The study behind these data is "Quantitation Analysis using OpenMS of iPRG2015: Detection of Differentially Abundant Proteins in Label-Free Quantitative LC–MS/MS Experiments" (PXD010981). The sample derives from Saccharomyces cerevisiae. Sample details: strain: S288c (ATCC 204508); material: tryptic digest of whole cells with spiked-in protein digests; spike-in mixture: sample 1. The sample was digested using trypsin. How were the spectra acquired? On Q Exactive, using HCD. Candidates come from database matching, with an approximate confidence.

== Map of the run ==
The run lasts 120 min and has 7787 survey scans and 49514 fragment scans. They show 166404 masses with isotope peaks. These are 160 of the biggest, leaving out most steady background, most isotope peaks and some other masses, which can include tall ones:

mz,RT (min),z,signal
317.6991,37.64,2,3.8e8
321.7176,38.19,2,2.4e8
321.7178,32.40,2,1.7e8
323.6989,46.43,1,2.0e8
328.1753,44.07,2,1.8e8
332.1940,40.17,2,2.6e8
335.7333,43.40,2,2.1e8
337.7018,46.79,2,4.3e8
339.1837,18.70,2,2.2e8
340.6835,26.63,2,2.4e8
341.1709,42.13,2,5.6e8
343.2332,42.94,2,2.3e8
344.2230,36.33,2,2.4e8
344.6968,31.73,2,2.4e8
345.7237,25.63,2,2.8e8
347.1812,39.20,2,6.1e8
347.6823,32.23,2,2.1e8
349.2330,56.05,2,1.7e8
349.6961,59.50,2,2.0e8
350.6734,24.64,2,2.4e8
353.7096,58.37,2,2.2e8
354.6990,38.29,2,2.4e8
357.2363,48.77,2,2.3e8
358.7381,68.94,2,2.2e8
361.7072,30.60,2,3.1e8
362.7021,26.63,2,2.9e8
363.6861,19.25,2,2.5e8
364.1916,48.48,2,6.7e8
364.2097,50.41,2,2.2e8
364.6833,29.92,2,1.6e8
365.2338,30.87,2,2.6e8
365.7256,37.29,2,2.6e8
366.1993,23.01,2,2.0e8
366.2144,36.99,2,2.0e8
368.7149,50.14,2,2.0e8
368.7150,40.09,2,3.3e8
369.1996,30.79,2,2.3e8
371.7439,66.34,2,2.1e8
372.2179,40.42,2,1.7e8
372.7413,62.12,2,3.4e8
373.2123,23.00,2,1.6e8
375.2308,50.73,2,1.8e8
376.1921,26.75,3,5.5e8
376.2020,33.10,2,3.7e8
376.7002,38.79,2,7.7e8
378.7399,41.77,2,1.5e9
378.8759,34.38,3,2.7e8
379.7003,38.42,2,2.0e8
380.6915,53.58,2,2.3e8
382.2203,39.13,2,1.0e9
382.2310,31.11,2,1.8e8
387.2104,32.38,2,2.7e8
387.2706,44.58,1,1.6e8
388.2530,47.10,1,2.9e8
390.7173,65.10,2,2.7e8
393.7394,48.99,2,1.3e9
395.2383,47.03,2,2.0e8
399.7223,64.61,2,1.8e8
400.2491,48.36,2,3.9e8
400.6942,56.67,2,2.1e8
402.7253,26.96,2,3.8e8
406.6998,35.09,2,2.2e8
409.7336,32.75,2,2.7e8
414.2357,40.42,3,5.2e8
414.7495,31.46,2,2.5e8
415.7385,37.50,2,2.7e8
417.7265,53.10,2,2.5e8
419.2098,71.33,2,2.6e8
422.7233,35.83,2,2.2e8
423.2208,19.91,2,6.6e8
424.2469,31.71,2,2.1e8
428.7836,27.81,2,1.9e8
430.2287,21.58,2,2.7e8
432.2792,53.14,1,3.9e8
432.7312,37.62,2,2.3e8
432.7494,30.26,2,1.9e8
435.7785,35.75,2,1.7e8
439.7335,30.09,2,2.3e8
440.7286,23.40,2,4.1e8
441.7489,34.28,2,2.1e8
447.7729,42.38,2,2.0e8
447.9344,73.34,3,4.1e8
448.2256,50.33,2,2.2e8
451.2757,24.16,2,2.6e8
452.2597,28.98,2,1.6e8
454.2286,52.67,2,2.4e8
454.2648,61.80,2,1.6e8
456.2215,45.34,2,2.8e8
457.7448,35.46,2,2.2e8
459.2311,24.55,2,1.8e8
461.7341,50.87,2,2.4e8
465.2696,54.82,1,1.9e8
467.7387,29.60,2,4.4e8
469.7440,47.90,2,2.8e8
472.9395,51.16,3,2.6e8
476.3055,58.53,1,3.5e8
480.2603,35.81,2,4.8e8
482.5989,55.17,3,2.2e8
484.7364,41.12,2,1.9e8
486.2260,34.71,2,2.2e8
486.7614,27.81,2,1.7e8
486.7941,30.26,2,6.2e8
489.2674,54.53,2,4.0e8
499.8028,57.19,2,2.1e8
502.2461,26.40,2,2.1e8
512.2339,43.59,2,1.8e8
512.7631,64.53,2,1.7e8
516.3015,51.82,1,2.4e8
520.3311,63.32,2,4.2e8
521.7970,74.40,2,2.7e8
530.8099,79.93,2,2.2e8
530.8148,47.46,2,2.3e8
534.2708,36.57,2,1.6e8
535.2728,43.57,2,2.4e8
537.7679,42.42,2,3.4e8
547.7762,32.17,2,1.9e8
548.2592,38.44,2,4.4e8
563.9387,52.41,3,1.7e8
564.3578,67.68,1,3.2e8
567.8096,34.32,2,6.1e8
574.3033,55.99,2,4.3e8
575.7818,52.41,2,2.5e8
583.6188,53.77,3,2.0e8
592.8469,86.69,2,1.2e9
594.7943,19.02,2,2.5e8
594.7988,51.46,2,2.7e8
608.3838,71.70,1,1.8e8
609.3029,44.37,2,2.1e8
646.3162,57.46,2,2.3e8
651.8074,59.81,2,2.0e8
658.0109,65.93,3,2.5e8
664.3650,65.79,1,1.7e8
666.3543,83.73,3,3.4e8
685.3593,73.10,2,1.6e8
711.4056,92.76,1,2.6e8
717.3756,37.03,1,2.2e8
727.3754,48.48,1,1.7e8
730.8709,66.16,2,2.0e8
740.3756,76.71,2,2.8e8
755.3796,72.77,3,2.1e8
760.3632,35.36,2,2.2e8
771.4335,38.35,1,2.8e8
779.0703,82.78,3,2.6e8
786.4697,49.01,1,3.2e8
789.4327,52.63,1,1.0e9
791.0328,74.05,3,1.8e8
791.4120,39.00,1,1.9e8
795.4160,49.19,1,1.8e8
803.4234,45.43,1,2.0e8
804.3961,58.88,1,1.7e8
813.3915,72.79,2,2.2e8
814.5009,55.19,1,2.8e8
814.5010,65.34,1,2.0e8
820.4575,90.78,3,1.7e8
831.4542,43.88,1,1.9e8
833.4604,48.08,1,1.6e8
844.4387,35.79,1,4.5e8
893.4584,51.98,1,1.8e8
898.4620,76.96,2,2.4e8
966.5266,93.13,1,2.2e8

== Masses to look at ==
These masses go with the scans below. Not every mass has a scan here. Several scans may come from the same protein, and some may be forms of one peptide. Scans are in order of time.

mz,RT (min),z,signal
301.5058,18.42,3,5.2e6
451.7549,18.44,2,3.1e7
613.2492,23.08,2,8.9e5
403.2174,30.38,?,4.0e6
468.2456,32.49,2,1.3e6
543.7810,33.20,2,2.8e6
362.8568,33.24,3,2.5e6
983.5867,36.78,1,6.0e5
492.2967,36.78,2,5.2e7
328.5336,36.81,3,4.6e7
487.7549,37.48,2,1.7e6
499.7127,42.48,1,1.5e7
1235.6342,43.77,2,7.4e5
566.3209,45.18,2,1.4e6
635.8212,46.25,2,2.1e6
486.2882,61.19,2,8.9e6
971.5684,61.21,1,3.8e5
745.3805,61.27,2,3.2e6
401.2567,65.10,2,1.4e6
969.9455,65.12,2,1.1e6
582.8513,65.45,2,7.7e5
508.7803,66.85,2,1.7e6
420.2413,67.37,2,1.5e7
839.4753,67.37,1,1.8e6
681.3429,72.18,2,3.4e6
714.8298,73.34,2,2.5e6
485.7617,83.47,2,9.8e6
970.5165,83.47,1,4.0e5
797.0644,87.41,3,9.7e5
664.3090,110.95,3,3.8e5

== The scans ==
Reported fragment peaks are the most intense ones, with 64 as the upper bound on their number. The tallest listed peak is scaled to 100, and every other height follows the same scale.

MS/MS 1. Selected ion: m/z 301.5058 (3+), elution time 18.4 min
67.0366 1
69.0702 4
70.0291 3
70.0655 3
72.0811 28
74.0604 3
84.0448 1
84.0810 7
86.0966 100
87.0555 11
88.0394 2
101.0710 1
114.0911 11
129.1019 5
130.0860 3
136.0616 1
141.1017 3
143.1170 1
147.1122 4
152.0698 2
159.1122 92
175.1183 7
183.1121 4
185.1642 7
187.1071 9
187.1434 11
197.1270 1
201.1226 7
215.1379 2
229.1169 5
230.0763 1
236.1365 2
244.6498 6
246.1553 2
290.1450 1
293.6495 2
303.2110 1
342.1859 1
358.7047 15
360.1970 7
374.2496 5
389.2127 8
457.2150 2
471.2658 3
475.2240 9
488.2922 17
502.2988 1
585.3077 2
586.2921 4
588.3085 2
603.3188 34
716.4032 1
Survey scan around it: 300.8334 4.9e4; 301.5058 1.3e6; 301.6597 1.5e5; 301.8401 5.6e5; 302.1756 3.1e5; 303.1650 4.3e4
Top hit: SVIDNARK
Assignment confidence: near certain, 99%
Annotation:
* 147.1122 = y1
* 74.0604 = y1++
* 303.2110 = y2
* 374.2496 = y3
* 488.2922 = y4
* 244.6498 = y4++
* 603.3188 = y5
* 716.4032 = y6
* 358.7047 = y6++
* 187.1071 = b2
* 129.1019 = y1-H2O
* 130.0860 = y1-NH3
* 471.2658 = y4-NH3
* 236.1365 = y4-NH3++
* 585.3077 = y5-H2O
* 586.2921 = y5-NH3
* 293.6495 = y5-NH3++
* 159.1122 = a2
* 201.1226 = internal ID-CO
* 229.1169 = internal ID
* 230.0763 = internal DN
* 342.1859 = internal NAR
* 457.2150 = internal DNAR
* 72.0811 = V immonium
* 84.0810 = K-NH3 immonium
* 86.0966 = L/I immonium
* 87.0555 = N immonium
* 88.0394 = D immonium

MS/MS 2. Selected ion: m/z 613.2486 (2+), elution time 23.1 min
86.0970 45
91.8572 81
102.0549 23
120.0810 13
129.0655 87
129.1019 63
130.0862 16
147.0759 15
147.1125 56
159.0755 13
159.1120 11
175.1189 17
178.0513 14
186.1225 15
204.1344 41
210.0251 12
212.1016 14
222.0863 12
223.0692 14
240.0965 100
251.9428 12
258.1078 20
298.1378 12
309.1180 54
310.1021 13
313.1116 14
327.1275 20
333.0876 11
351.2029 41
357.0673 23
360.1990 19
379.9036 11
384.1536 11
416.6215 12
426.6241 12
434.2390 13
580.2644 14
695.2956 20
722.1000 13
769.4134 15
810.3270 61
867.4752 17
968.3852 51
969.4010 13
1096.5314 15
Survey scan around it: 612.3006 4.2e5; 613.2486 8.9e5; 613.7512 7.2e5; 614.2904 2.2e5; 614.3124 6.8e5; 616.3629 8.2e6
Top hit: EQSADDNDFGK
Assignment confidence: near certain, 99%
Annotation:
* 147.1125 = y1
* 204.1344 = y2
* 351.2029 = y3
* 580.2644 = y5
* 695.2956 = y6
* 810.3270 = y7
* 968.3852 = y9
* 258.1078 = b2
* 129.1019 = y1-H2O
* 130.0862 = y1-NH3
* 186.1225 = y2-H2O
* 240.0965 = b2-H2O
* 327.1275 = b3-H2O
* 102.0549 = a1
* 159.0755 = internal SA
* 120.0810 = F immonium

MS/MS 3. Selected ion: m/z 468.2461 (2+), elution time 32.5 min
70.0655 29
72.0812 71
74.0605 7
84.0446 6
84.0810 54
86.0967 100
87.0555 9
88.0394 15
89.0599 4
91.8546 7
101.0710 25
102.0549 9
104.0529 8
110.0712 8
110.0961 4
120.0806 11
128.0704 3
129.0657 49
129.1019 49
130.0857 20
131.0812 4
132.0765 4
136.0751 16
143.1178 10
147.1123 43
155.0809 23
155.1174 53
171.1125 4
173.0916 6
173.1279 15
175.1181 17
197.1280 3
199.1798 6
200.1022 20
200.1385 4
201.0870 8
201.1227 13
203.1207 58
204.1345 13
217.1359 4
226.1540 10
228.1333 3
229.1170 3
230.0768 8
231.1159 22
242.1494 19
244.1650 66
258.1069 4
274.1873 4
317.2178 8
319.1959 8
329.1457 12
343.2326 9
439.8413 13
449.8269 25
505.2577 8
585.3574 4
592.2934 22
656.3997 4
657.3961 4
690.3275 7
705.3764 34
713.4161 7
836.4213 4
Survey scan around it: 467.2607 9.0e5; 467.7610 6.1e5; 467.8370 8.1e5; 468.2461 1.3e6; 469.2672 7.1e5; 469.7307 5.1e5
Top hit: VMLSGETAK
Assignment confidence: near certain, 99%
Annotation:
* 147.1123 = y1
* 319.1959 = y3
* 505.2577 = y5
* 592.2934 = y6
* 705.3764 = y7
* 836.4213 = y8
* 231.1159 = b2
* 129.1019 = y1-H2O
* 130.0857 = y1-NH3
* 200.1385 = y2-H2O
* 201.1227 = y2-NH3
* 203.1207 = a2
* 72.0812 = V immonium
* 74.0605 = T immonium
* 84.0446 = E-H2O immonium
* 84.0810 = K-NH3 immonium
* 86.0967 = L/I immonium
* 102.0549 = E immonium
* 104.0529 = M immonium

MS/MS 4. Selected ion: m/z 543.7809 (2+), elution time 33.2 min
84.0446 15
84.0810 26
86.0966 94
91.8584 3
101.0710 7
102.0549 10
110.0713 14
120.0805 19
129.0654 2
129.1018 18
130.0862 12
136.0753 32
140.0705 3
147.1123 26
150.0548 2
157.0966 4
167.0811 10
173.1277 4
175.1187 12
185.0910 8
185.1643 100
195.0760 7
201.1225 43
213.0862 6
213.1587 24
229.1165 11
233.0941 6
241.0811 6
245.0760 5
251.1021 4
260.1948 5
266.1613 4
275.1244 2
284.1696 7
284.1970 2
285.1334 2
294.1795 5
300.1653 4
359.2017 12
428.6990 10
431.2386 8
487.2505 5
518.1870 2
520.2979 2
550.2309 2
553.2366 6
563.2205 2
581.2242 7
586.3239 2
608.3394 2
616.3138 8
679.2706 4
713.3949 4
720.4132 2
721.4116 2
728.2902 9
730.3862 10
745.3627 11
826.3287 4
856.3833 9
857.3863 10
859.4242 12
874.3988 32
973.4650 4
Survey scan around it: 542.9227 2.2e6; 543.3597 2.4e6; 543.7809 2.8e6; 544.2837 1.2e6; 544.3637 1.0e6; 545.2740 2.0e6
Top hit: LVEEANHFK
Assignment confidence: near certain, 99%
Annotation:
* 147.1123 = y1
* 294.1795 = y2
* 431.2386 = y3
* 616.3138 = y5
* 745.3627 = y6
* 874.3988 = y7
* 973.4650 = y8
* 213.1587 = b2
* 129.1018 = y1-H2O
* 130.0862 = y1-NH3
* 856.3833 = y7-H2O
* 428.6990 = y7-H2O++
* 185.1643 = a2
* 201.1225 = internal VE-CO
* 229.1165 = internal VE
* 285.1334 = internal HF
* 84.0446 = E-H2O immonium
* 84.0810 = K-NH3 immonium
* 86.0966 = L/I immonium
* 102.0549 = E immonium
* 110.0713 = H immonium
* 120.0805 = F immonium

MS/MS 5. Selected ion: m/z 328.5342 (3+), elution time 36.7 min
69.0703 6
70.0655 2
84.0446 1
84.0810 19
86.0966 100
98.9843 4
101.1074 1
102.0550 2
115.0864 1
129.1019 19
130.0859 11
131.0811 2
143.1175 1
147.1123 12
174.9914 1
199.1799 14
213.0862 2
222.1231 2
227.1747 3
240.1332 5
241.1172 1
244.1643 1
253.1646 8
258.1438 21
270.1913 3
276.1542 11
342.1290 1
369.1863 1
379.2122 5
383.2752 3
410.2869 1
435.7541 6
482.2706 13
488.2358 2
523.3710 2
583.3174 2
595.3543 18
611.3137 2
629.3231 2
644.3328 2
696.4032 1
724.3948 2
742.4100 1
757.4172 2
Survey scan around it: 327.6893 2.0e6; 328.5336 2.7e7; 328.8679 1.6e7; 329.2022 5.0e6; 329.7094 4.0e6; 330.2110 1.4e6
Top hit: ILLRPDEK
Assignment confidence: near certain, 99%
Annotation:
* 147.1123 = y1
* 276.1542 = y2
* 488.2358 = y4
* 644.3328 = y5
* 757.4172 = y6
* 379.2122 = y6++
* 435.7541 = y7++
* 227.1747 = b2
* 129.1019 = y1-H2O
* 130.0859 = y1-NH3
* 258.1438 = y2-H2O
* 199.1799 = a2
* 213.0862 = internal PD
* 270.1913 = internal LR
* 342.1290 = internal PDE
* 369.1863 = internal RPD
* 383.2752 = internal LLR
* 482.2706 = internal LRPD
* 70.0655 = P immonium
* 84.0446 = E-H2O immonium
* 84.0810 = K-NH3 immonium
* 86.0966 = L/I immonium
* 101.1074 = K immonium
* 102.0550 = E immonium

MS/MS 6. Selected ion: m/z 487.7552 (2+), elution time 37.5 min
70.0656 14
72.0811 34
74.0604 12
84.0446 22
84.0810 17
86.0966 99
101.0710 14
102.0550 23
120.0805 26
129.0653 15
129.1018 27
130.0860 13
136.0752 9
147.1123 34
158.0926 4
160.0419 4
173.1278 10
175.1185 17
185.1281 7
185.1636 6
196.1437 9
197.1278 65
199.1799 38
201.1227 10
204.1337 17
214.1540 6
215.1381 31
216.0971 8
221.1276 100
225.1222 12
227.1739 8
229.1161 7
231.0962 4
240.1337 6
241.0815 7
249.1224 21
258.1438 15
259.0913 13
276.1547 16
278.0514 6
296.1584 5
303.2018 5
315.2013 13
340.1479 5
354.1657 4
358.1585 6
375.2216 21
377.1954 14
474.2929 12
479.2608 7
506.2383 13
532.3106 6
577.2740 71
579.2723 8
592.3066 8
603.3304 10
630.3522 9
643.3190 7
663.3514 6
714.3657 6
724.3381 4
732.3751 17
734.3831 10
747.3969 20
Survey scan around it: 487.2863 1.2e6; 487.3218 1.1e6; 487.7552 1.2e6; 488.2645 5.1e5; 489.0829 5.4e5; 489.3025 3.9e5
Top hit: EIEEVVEK
Assignment confidence: near certain, 99%
Annotation:
* 147.1123 = y1
* 276.1547 = y2
* 375.2216 = y3
* 474.2929 = y4
* 603.3304 = y5
* 732.3751 = y6
* 129.1018 = y1-H2O
* 130.0860 = y1-NH3
* 258.1438 = y2-H2O
* 714.3657 = y6-H2O
* 225.1222 = b2-H2O
* 354.1657 = b3-H2O
* 102.0550 = a1
* 215.1381 = a2
* 340.1479 = internal EEV-H2O
* 358.1585 = internal EEV
* 72.0811 = V immonium
* 84.0446 = E-H2O immonium
* 84.0810 = K-NH3 immonium
* 86.0966 = L/I immonium

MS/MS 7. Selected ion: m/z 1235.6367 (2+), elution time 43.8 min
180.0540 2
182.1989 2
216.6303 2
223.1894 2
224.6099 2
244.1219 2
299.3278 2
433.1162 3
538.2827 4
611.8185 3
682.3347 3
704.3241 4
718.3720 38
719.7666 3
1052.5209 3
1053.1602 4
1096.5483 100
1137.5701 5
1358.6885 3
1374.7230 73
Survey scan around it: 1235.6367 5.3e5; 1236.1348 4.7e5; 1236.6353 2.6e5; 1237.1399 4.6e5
Top hit: not identified

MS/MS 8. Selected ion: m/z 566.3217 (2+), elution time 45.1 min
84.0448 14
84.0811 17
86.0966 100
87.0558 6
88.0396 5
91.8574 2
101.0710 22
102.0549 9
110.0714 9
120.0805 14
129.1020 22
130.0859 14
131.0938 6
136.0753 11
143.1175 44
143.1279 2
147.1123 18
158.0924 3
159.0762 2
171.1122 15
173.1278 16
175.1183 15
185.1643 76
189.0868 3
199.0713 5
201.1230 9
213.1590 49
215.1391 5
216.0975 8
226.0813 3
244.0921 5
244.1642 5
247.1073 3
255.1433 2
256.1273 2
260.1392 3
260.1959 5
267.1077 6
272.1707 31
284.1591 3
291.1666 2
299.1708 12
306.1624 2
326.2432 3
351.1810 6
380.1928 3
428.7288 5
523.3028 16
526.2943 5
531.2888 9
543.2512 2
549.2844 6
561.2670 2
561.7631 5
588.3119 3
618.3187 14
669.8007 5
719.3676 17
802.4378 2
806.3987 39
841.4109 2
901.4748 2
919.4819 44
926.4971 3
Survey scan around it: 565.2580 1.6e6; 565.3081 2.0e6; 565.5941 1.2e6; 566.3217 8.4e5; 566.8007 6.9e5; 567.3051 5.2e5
Top hit: IVLSTSGTTPR
Assignment confidence: near certain, 99%
Annotation:
* 175.1183 = y1
* 272.1707 = y2
* 531.2888 = y5
* 618.3187 = y6
* 719.3676 = y7
* 806.3987 = y8
* 919.4819 = y9
* 213.1590 = b2
* 326.2432 = b3
* 158.0924 = y1-NH3
* 255.1433 = y2-NH3
* 351.1810 = y7-H2O++
* 901.4748 = y9-H2O
* 185.1643 = a2
* 159.0762 = internal GT
* 173.1278 = internal LS-CO
* 189.0868 = internal ST
* 201.1230 = internal LS
* 86.0966 = L/I immonium

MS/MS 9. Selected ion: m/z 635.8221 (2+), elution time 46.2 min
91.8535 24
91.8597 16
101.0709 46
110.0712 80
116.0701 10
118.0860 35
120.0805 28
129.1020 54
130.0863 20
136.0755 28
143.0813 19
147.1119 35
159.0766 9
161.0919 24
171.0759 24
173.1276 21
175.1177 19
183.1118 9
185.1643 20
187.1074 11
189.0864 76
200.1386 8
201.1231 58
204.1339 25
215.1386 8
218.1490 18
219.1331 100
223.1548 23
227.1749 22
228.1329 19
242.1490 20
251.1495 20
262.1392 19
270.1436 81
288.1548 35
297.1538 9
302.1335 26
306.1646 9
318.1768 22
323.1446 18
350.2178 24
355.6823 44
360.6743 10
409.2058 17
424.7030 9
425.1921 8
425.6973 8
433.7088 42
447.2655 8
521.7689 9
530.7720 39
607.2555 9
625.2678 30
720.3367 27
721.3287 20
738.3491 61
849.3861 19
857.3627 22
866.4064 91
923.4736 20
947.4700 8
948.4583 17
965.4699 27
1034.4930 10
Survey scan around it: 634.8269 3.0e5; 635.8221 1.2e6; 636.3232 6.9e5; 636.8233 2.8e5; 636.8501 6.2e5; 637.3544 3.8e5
Top hit: GAGHSNTLQVSTV
Assignment confidence: near certain, 99%
Annotation:
* 118.0860 = y1
* 219.1331 = y2
* 306.1646 = y3
* 323.1446 = b4
* 625.2678 = b7
* 738.3491 = b8
* 866.4064 = b9
* 433.7088 = b9++
* 965.4699 = b10
* 201.1231 = y2-H2O
* 288.1548 = y3-H2O
* 607.2555 = b7-H2O
* 720.3367 = b8-H2O
* 721.3287 = b8-NH3
* 360.6743 = b8-H2O++
* 849.3861 = b9-NH3
* 424.7030 = b9-H2O++
* 425.1921 = b9-NH3++
* 947.4700 = b10-H2O
* 948.4583 = b10-NH3
* 1034.4930 = b11-H2O
* 101.0709 = a2
* 161.0919 = internal ST-CO
* 171.0759 = internal ST-H2O
* 187.1074 = internal VS
* 189.0864 = internal ST
* 200.1386 = internal QV-CO
* 215.1386 = internal TL
* 228.1329 = internal QV
* 242.1490 = internal LQ
* 110.0712 = H immonium
* 425.6973 = b9-NH3++ isotope

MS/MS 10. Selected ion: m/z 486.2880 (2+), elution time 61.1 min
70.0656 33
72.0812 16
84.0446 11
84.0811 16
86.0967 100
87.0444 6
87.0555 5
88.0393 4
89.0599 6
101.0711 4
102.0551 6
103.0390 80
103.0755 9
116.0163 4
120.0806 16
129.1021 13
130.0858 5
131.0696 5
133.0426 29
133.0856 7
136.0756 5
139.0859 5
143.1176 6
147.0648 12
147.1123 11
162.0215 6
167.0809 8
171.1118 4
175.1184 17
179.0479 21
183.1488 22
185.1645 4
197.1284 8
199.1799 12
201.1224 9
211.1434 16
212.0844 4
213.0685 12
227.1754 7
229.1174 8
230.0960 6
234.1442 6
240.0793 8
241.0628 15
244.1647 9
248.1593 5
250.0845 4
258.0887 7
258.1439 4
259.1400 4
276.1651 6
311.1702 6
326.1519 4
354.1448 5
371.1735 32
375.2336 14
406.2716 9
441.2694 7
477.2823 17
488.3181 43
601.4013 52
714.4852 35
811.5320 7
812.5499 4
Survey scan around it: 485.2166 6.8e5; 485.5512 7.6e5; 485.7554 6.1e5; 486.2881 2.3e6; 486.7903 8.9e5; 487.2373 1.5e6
Top hit: C[Carbamidomethyl]PIILVTR
Assignment confidence: near certain, 99%
Annotation:
* 175.1184 = y1
* 276.1651 = y2
* 375.2336 = y3
* 488.3181 = y4
* 601.4013 = y5
* 714.4852 = y6
* 811.5320 = y7
* 406.2716 = y7++
* 258.0887 = b2
* 371.1735 = b3
* 259.1400 = y2-NH3
* 240.0793 = b2-H2O
* 133.0426 = a1
* 230.0960 = a2
* 477.2823 = p-H2O++
* 183.1488 = internal PI-CO
* 199.1799 = internal II-CO
* 201.1224 = internal VT
* 211.1434 = internal PI
* 227.1754 = internal II
* 70.0656 = P immonium
* 72.0812 = V immonium
* 86.0967 = L/I immonium

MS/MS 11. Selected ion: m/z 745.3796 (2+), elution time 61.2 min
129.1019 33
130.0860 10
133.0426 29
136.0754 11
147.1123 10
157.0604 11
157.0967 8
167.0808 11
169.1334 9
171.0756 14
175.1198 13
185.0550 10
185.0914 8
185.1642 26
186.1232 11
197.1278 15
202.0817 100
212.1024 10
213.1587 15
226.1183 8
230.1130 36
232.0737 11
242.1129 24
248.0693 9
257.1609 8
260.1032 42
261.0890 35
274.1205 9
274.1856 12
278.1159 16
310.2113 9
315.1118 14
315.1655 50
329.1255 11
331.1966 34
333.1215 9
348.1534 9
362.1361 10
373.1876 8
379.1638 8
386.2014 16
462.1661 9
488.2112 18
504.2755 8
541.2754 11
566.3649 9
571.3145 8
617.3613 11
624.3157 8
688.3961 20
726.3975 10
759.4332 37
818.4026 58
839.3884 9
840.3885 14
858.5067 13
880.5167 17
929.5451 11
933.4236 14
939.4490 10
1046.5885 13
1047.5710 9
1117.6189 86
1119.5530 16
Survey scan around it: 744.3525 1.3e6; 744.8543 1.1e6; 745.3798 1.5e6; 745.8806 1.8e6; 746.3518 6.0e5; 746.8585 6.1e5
Top hit: SNLAGKPVIC[Carbamidomethyl]ATQM
Assignment confidence: near certain, 99%
Annotation:
* 278.1159 = y2
* 379.1638 = y3
* 202.0817 = b2
* 315.1655 = b3
* 386.2014 = b4
* 571.3145 = b6
* 880.5167 = b9
* 260.1032 = y2-H2O
* 261.0890 = y2-NH3
* 362.1361 = y3-NH3
* 185.0550 = b2-NH3
* 257.1609 = internal AGK
* 310.2113 = internal PVI
* 315.1118 = internal C[Carbamidomethyl]AT-H2O
* 333.1215 = internal C[Carbamidomethyl]AT
* 373.1876 = internal VIC[Carbamidomethyl]
* 541.2754 = internal PVIC[Carbamidomethyl]A
* 133.0426 = C(cam) immonium

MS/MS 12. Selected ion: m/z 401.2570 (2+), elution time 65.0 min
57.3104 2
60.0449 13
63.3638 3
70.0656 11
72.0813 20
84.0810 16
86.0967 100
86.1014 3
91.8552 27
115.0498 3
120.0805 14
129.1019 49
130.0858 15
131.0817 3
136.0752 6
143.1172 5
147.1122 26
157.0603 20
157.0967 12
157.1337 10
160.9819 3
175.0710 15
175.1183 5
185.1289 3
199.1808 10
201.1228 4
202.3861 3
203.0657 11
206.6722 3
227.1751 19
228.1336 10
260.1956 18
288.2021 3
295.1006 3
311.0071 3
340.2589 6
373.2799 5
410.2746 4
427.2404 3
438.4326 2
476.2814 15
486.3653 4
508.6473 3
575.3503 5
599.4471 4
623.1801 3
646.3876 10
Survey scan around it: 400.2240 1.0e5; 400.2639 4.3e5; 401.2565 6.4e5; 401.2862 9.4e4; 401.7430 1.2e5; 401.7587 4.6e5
Top hit: SDILLIK
Assignment confidence: very likely, 90%
Other candidates: SDIIILK (long shot, 10%)
Leucine and isoleucine cannot be told apart here.
Annotation (best match):
* 147.1122 = y1
* 260.1956 = y2
* 373.2799 = y3
* 486.3653 = y4
* 599.4471 = y5
* 203.0657 = b2
* 129.1019 = y1-H2O
* 130.0858 = y1-NH3
* 60.0449 = a1
* 175.0710 = a2
* 340.2589 = internal ILL
* 84.0810 = K-NH3 immonium
* 86.0967 = L/I immonium

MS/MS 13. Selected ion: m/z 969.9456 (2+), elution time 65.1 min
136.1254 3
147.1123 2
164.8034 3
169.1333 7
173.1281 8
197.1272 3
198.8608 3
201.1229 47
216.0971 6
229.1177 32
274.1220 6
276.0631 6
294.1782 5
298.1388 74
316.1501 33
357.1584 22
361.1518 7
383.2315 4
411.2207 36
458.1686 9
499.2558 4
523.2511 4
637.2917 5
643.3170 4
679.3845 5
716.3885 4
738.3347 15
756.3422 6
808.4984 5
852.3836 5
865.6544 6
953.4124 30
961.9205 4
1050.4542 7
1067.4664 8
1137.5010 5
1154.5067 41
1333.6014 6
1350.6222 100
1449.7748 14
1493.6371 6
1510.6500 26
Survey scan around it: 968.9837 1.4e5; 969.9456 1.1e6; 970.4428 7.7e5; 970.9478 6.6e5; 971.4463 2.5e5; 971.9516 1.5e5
Top hit: DISIC[Carbamidomethyl]PVSNTNTNDNFK
Assignment confidence: near certain, 99%
Annotation:
* 147.1123 = y1
* 294.1782 = y2
* 523.2511 = y4
* 637.2917 = y5
* 738.3347 = y6
* 852.3836 = y7
* 1067.4664 = y9
* 1154.5067 = y10
* 1350.6222 = y12
* 1510.6500 = y13
* 229.1177 = b2
* 316.1501 = b3
* 1050.4542 = y9-NH3
* 1333.6014 = y12-NH3
* 1493.6371 = y13-NH3
* 298.1388 = b3-H2O
* 411.2207 = b4-H2O
* 201.1229 = a2
* 169.1333 = internal PV-CO
* 197.1272 = internal PV
* 216.0971 = internal NT
* 274.1220 = internal IC[Carbamidomethyl]
* 357.1584 = internal C[Carbamidomethyl]PV
* 361.1518 = internal SIC[Carbamidomethyl]

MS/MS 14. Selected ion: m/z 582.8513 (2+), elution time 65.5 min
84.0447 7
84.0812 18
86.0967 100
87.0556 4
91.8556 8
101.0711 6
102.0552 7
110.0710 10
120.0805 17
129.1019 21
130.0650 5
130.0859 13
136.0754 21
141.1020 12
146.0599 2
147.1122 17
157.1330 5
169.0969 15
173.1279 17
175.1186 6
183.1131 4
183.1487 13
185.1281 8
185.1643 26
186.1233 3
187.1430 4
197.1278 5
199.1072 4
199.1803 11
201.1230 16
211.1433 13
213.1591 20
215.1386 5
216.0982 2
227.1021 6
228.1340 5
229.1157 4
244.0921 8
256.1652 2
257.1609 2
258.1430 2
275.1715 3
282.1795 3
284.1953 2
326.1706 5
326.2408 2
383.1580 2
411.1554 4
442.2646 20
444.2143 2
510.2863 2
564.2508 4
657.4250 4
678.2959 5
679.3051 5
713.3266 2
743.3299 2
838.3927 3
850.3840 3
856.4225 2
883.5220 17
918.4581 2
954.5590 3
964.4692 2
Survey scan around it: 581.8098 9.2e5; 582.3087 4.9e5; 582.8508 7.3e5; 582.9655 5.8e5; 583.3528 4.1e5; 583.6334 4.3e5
Top hit: IPAPEVLAVQK
Assignment confidence: near certain, 99%
Annotation:
* 147.1122 = y1
* 275.1715 = y2
* 657.4250 = y6
* 883.5220 = y8
* 442.2646 = y8++
* 954.5590 = y9
* 211.1433 = b2
* 282.1795 = b3
* 129.1019 = y1-H2O
* 130.0859 = y1-NH3
* 257.1609 = y2-H2O
* 258.1430 = y2-NH3
* 183.1487 = a2
* 284.1953 = internal VLA
* 326.1706 = internal PEV
* 84.0447 = E-H2O immonium
* 84.0812 = K-NH3 immonium
* 86.0967 = L/I immonium
* 101.0711 = Q immonium
* 102.0552 = E immonium

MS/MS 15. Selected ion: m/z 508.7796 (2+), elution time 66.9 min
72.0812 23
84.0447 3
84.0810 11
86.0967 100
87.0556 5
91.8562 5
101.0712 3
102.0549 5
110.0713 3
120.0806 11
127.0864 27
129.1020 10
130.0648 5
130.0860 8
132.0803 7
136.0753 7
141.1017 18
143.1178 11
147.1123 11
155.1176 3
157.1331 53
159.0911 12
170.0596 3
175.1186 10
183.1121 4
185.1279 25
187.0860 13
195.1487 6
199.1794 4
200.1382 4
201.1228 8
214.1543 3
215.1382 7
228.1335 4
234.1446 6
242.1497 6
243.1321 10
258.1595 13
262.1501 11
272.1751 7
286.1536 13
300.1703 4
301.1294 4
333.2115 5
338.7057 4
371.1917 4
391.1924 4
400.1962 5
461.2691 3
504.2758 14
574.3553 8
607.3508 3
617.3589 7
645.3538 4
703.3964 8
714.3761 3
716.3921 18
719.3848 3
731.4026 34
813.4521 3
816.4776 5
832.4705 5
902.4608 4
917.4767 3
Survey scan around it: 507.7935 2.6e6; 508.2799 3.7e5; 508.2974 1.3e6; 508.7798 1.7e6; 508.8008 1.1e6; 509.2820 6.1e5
Top hit: VWNIIESR
Assignment confidence: near certain, 99%
Annotation:
* 175.1186 = y1
* 262.1501 = y2
* 391.1924 = y3
* 504.2758 = y4
* 617.3589 = y5
* 731.4026 = y6
* 917.4767 = y7
* 286.1536 = b2
* 400.1962 = b3
* 714.3761 = y6-NH3
* 258.1595 = a2
* 72.0812 = V immonium
* 84.0447 = E-H2O immonium
* 86.0967 = L/I immonium
* 87.0556 = N immonium
* 102.0549 = E immonium
* 159.0911 = W immonium

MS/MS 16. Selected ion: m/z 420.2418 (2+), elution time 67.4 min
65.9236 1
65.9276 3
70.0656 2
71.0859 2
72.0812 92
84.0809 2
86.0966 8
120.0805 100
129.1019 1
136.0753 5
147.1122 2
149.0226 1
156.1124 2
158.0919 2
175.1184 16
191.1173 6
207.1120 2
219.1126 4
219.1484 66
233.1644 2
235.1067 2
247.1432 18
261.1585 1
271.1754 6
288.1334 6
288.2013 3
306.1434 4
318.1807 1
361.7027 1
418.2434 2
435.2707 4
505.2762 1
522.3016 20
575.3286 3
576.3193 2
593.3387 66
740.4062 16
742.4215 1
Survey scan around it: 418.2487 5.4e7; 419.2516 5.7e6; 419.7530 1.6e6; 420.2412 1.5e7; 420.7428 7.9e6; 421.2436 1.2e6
Top hit: VFASFIR
Assignment confidence: near certain, 99%
Annotation:
* 175.1184 = y1
* 288.2013 = y2
* 435.2707 = y3
* 522.3016 = y4
* 593.3387 = y5
* 740.4062 = y6
* 247.1432 = b2
* 318.1807 = b3
* 158.0919 = y1-NH3
* 271.1754 = y2-NH3
* 418.2434 = y3-NH3
* 505.2762 = y4-NH3
* 575.3286 = y5-H2O
* 361.7027 = y6-H2O++
* 219.1484 = a2
* 191.1173 = internal FA-CO
* 207.1120 = internal SF-CO
* 219.1126 = internal FA
* 233.1644 = internal FI-CO
* 235.1067 = internal SF
* 261.1585 = internal FI
* 288.1334 = internal FAS-H2O
* 306.1434 = internal FAS
* 72.0812 = V immonium
* 86.0966 = L/I immonium
* 120.0805 = F immonium

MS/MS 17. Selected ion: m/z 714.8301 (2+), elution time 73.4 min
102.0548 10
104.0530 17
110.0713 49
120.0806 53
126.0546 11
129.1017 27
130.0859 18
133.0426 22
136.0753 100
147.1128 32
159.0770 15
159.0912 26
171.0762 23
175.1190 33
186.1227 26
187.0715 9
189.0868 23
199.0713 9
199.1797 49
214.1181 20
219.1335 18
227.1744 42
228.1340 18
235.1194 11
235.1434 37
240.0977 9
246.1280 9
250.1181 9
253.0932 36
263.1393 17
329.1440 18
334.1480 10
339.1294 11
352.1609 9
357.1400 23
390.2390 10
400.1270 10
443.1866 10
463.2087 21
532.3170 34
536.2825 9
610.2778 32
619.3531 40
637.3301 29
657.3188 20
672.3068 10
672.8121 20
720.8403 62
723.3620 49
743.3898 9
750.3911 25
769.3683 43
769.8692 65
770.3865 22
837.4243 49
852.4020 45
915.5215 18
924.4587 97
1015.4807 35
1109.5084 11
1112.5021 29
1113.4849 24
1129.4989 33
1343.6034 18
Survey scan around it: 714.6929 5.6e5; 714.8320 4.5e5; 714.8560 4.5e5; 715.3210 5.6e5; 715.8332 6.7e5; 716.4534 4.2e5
Top hit: GEINYELFC[Carbamidomethyl]GAR
Assignment confidence: near certain, 99%
Annotation:
* 175.1190 = y1
* 463.2087 = y4
* 610.2778 = y5
* 723.3620 = y6
* 852.4020 = y7
* 187.0715 = b2
* 159.0770 = a2
* 102.0548 = E immonium
* 120.0806 = F immonium
* 133.0426 = C(cam) immonium
* 136.0753 = Y immonium

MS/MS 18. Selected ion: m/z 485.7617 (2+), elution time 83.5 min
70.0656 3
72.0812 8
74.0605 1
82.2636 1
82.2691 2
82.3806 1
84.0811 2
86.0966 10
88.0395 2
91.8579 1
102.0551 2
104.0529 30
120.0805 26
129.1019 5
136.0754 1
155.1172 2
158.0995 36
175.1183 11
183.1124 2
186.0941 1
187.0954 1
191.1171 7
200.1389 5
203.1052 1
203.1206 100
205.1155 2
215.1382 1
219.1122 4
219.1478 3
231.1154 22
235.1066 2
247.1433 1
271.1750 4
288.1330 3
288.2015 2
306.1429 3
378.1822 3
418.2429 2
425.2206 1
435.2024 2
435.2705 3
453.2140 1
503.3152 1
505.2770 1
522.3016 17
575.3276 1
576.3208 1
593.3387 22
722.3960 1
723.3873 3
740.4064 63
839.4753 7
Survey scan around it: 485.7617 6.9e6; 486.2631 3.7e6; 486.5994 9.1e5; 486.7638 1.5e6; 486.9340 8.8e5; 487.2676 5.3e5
Relative to scan 16, this peptide measures about 131.04 Da heavier. Recurring here: scan 16's y1, y2, y3, y4, y5 and y6. Shifted by that mass: scan 16's b2 to 378.1822 (b3 here).
Top hit: MVFASFIR
Assignment confidence: near certain, 99%
Annotation:
* 175.1183 = y1
* 288.2015 = y2
* 435.2705 = y3
* 522.3016 = y4
* 593.3387 = y5
* 740.4064 = y6
* 839.4753 = y7
* 231.1154 = b2
* 378.1822 = b3
* 271.1750 = y2-NH3
* 418.2429 = y3-NH3
* 505.2770 = y4-NH3
* 575.3276 = y5-H2O
* 722.3960 = y6-H2O
* 203.1206 = a2
* 191.1171 = internal FA-CO
* 219.1122 = internal FA
* 219.1478 = internal VF-CO
* 235.1066 = internal SF
* 247.1433 = internal VF
* 288.1330 = internal FAS-H2O
* 306.1429 = internal FAS
* 453.2140 = internal FASF
* 72.0812 = V immonium
* 86.0966 = L/I immonium
* 104.0529 = M immonium
* 120.0805 = F immonium

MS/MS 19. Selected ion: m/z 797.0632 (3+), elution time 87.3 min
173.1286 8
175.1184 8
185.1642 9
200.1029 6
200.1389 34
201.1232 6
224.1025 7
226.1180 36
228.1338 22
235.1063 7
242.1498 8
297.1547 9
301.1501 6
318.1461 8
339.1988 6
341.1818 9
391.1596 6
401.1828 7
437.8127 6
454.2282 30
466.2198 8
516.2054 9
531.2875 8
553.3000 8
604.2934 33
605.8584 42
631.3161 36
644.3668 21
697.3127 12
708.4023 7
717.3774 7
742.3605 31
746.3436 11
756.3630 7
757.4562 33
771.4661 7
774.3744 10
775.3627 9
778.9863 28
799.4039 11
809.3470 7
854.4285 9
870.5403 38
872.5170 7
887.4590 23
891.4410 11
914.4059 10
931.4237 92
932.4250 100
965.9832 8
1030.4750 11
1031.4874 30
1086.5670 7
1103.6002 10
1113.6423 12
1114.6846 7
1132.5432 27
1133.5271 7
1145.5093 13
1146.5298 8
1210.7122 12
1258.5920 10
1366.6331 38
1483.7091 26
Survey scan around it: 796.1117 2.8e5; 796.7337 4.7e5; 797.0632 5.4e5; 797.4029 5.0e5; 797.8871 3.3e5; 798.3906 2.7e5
Top hit: no peptide assigned

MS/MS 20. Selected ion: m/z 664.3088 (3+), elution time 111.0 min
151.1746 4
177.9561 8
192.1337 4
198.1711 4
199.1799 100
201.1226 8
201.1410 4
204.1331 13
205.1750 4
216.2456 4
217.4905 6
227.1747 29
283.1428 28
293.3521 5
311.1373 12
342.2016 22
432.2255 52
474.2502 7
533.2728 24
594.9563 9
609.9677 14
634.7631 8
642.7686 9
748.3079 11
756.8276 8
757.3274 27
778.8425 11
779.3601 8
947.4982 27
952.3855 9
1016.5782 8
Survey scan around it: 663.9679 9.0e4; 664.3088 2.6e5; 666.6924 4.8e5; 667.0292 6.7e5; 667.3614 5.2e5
Top hit: unknown

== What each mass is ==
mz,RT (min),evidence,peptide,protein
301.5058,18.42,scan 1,SVIDNARK,CDC19
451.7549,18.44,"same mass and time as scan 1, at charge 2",SVIDNARK,CDC19
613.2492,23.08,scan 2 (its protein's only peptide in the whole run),EQSADDNDFGK,IRC25 (rests on one peptide)
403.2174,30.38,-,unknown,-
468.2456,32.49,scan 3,VMLSGETAK,CDC19 (or a close relative)
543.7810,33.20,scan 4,LVEEANHFK,SHE10
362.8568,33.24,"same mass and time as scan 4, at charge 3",LVEEANHFK,SHE10
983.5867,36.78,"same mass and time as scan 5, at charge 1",ILLRPDEK,PFK2
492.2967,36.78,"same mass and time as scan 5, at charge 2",ILLRPDEK,PFK2
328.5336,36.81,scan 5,ILLRPDEK,PFK2
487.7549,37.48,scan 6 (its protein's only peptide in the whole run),EIEEVVEK,YML108W (rests on one peptide)
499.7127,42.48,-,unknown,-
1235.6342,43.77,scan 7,unknown,-
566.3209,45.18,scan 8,IVLSTSGTTPR,CDC19
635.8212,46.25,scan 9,GAGHSNTLQVSTV,CDC19
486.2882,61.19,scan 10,C[Carbamidomethyl]PIILVTR,CDC19 (or a close relative)
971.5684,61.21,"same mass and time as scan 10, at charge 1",C[Carbamidomethyl]PIILVTR,CDC19 (or a close relative)
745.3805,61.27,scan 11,SNLAGKPVIC[Carbamidomethyl]ATQM,CDC19
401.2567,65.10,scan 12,SDILLIK,RTT10 (or a close relative)
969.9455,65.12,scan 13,DISIC[Carbamidomethyl]PVSNTNTNDNFK,RTT10
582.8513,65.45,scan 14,IPAPEVLAVQK,CDC19
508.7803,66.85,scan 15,VWNIIESR,RTT10
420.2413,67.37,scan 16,VFASFIR,CDC19 (or a close relative)
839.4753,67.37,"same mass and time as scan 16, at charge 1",VFASFIR,CDC19 (or a close relative)
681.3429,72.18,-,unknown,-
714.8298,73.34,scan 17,GEINYELFC[Carbamidomethyl]GAR,UBA4
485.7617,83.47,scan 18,MVFASFIR,CDC19
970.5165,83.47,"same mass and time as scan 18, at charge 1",MVFASFIR,CDC19
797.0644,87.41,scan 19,unknown,-
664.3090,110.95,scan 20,unknown,-

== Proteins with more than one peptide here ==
- Scans 1, 3, 8, 9, 10, 11, 14, 16 and 18: 9 peptides of Pyruvate kinase 1 (CDC19, P00549). These scans cover residues 62-69, 209-216, 271-281, 287-300, 329-337, 399-409, 418-425 and 488-500 of its 500 residues. 3 of the peptides could also come from a close relative.
- Scans 12, 13 and 15: 3 peptides of tRNA (34-2'-O)-methyltransferase regulator RTT10 (RTT10, Q08924). These scans cover residues 247-254, 392-398 and 659-675 of its 1013 residues. 1 of the peptides could also come from a close relative.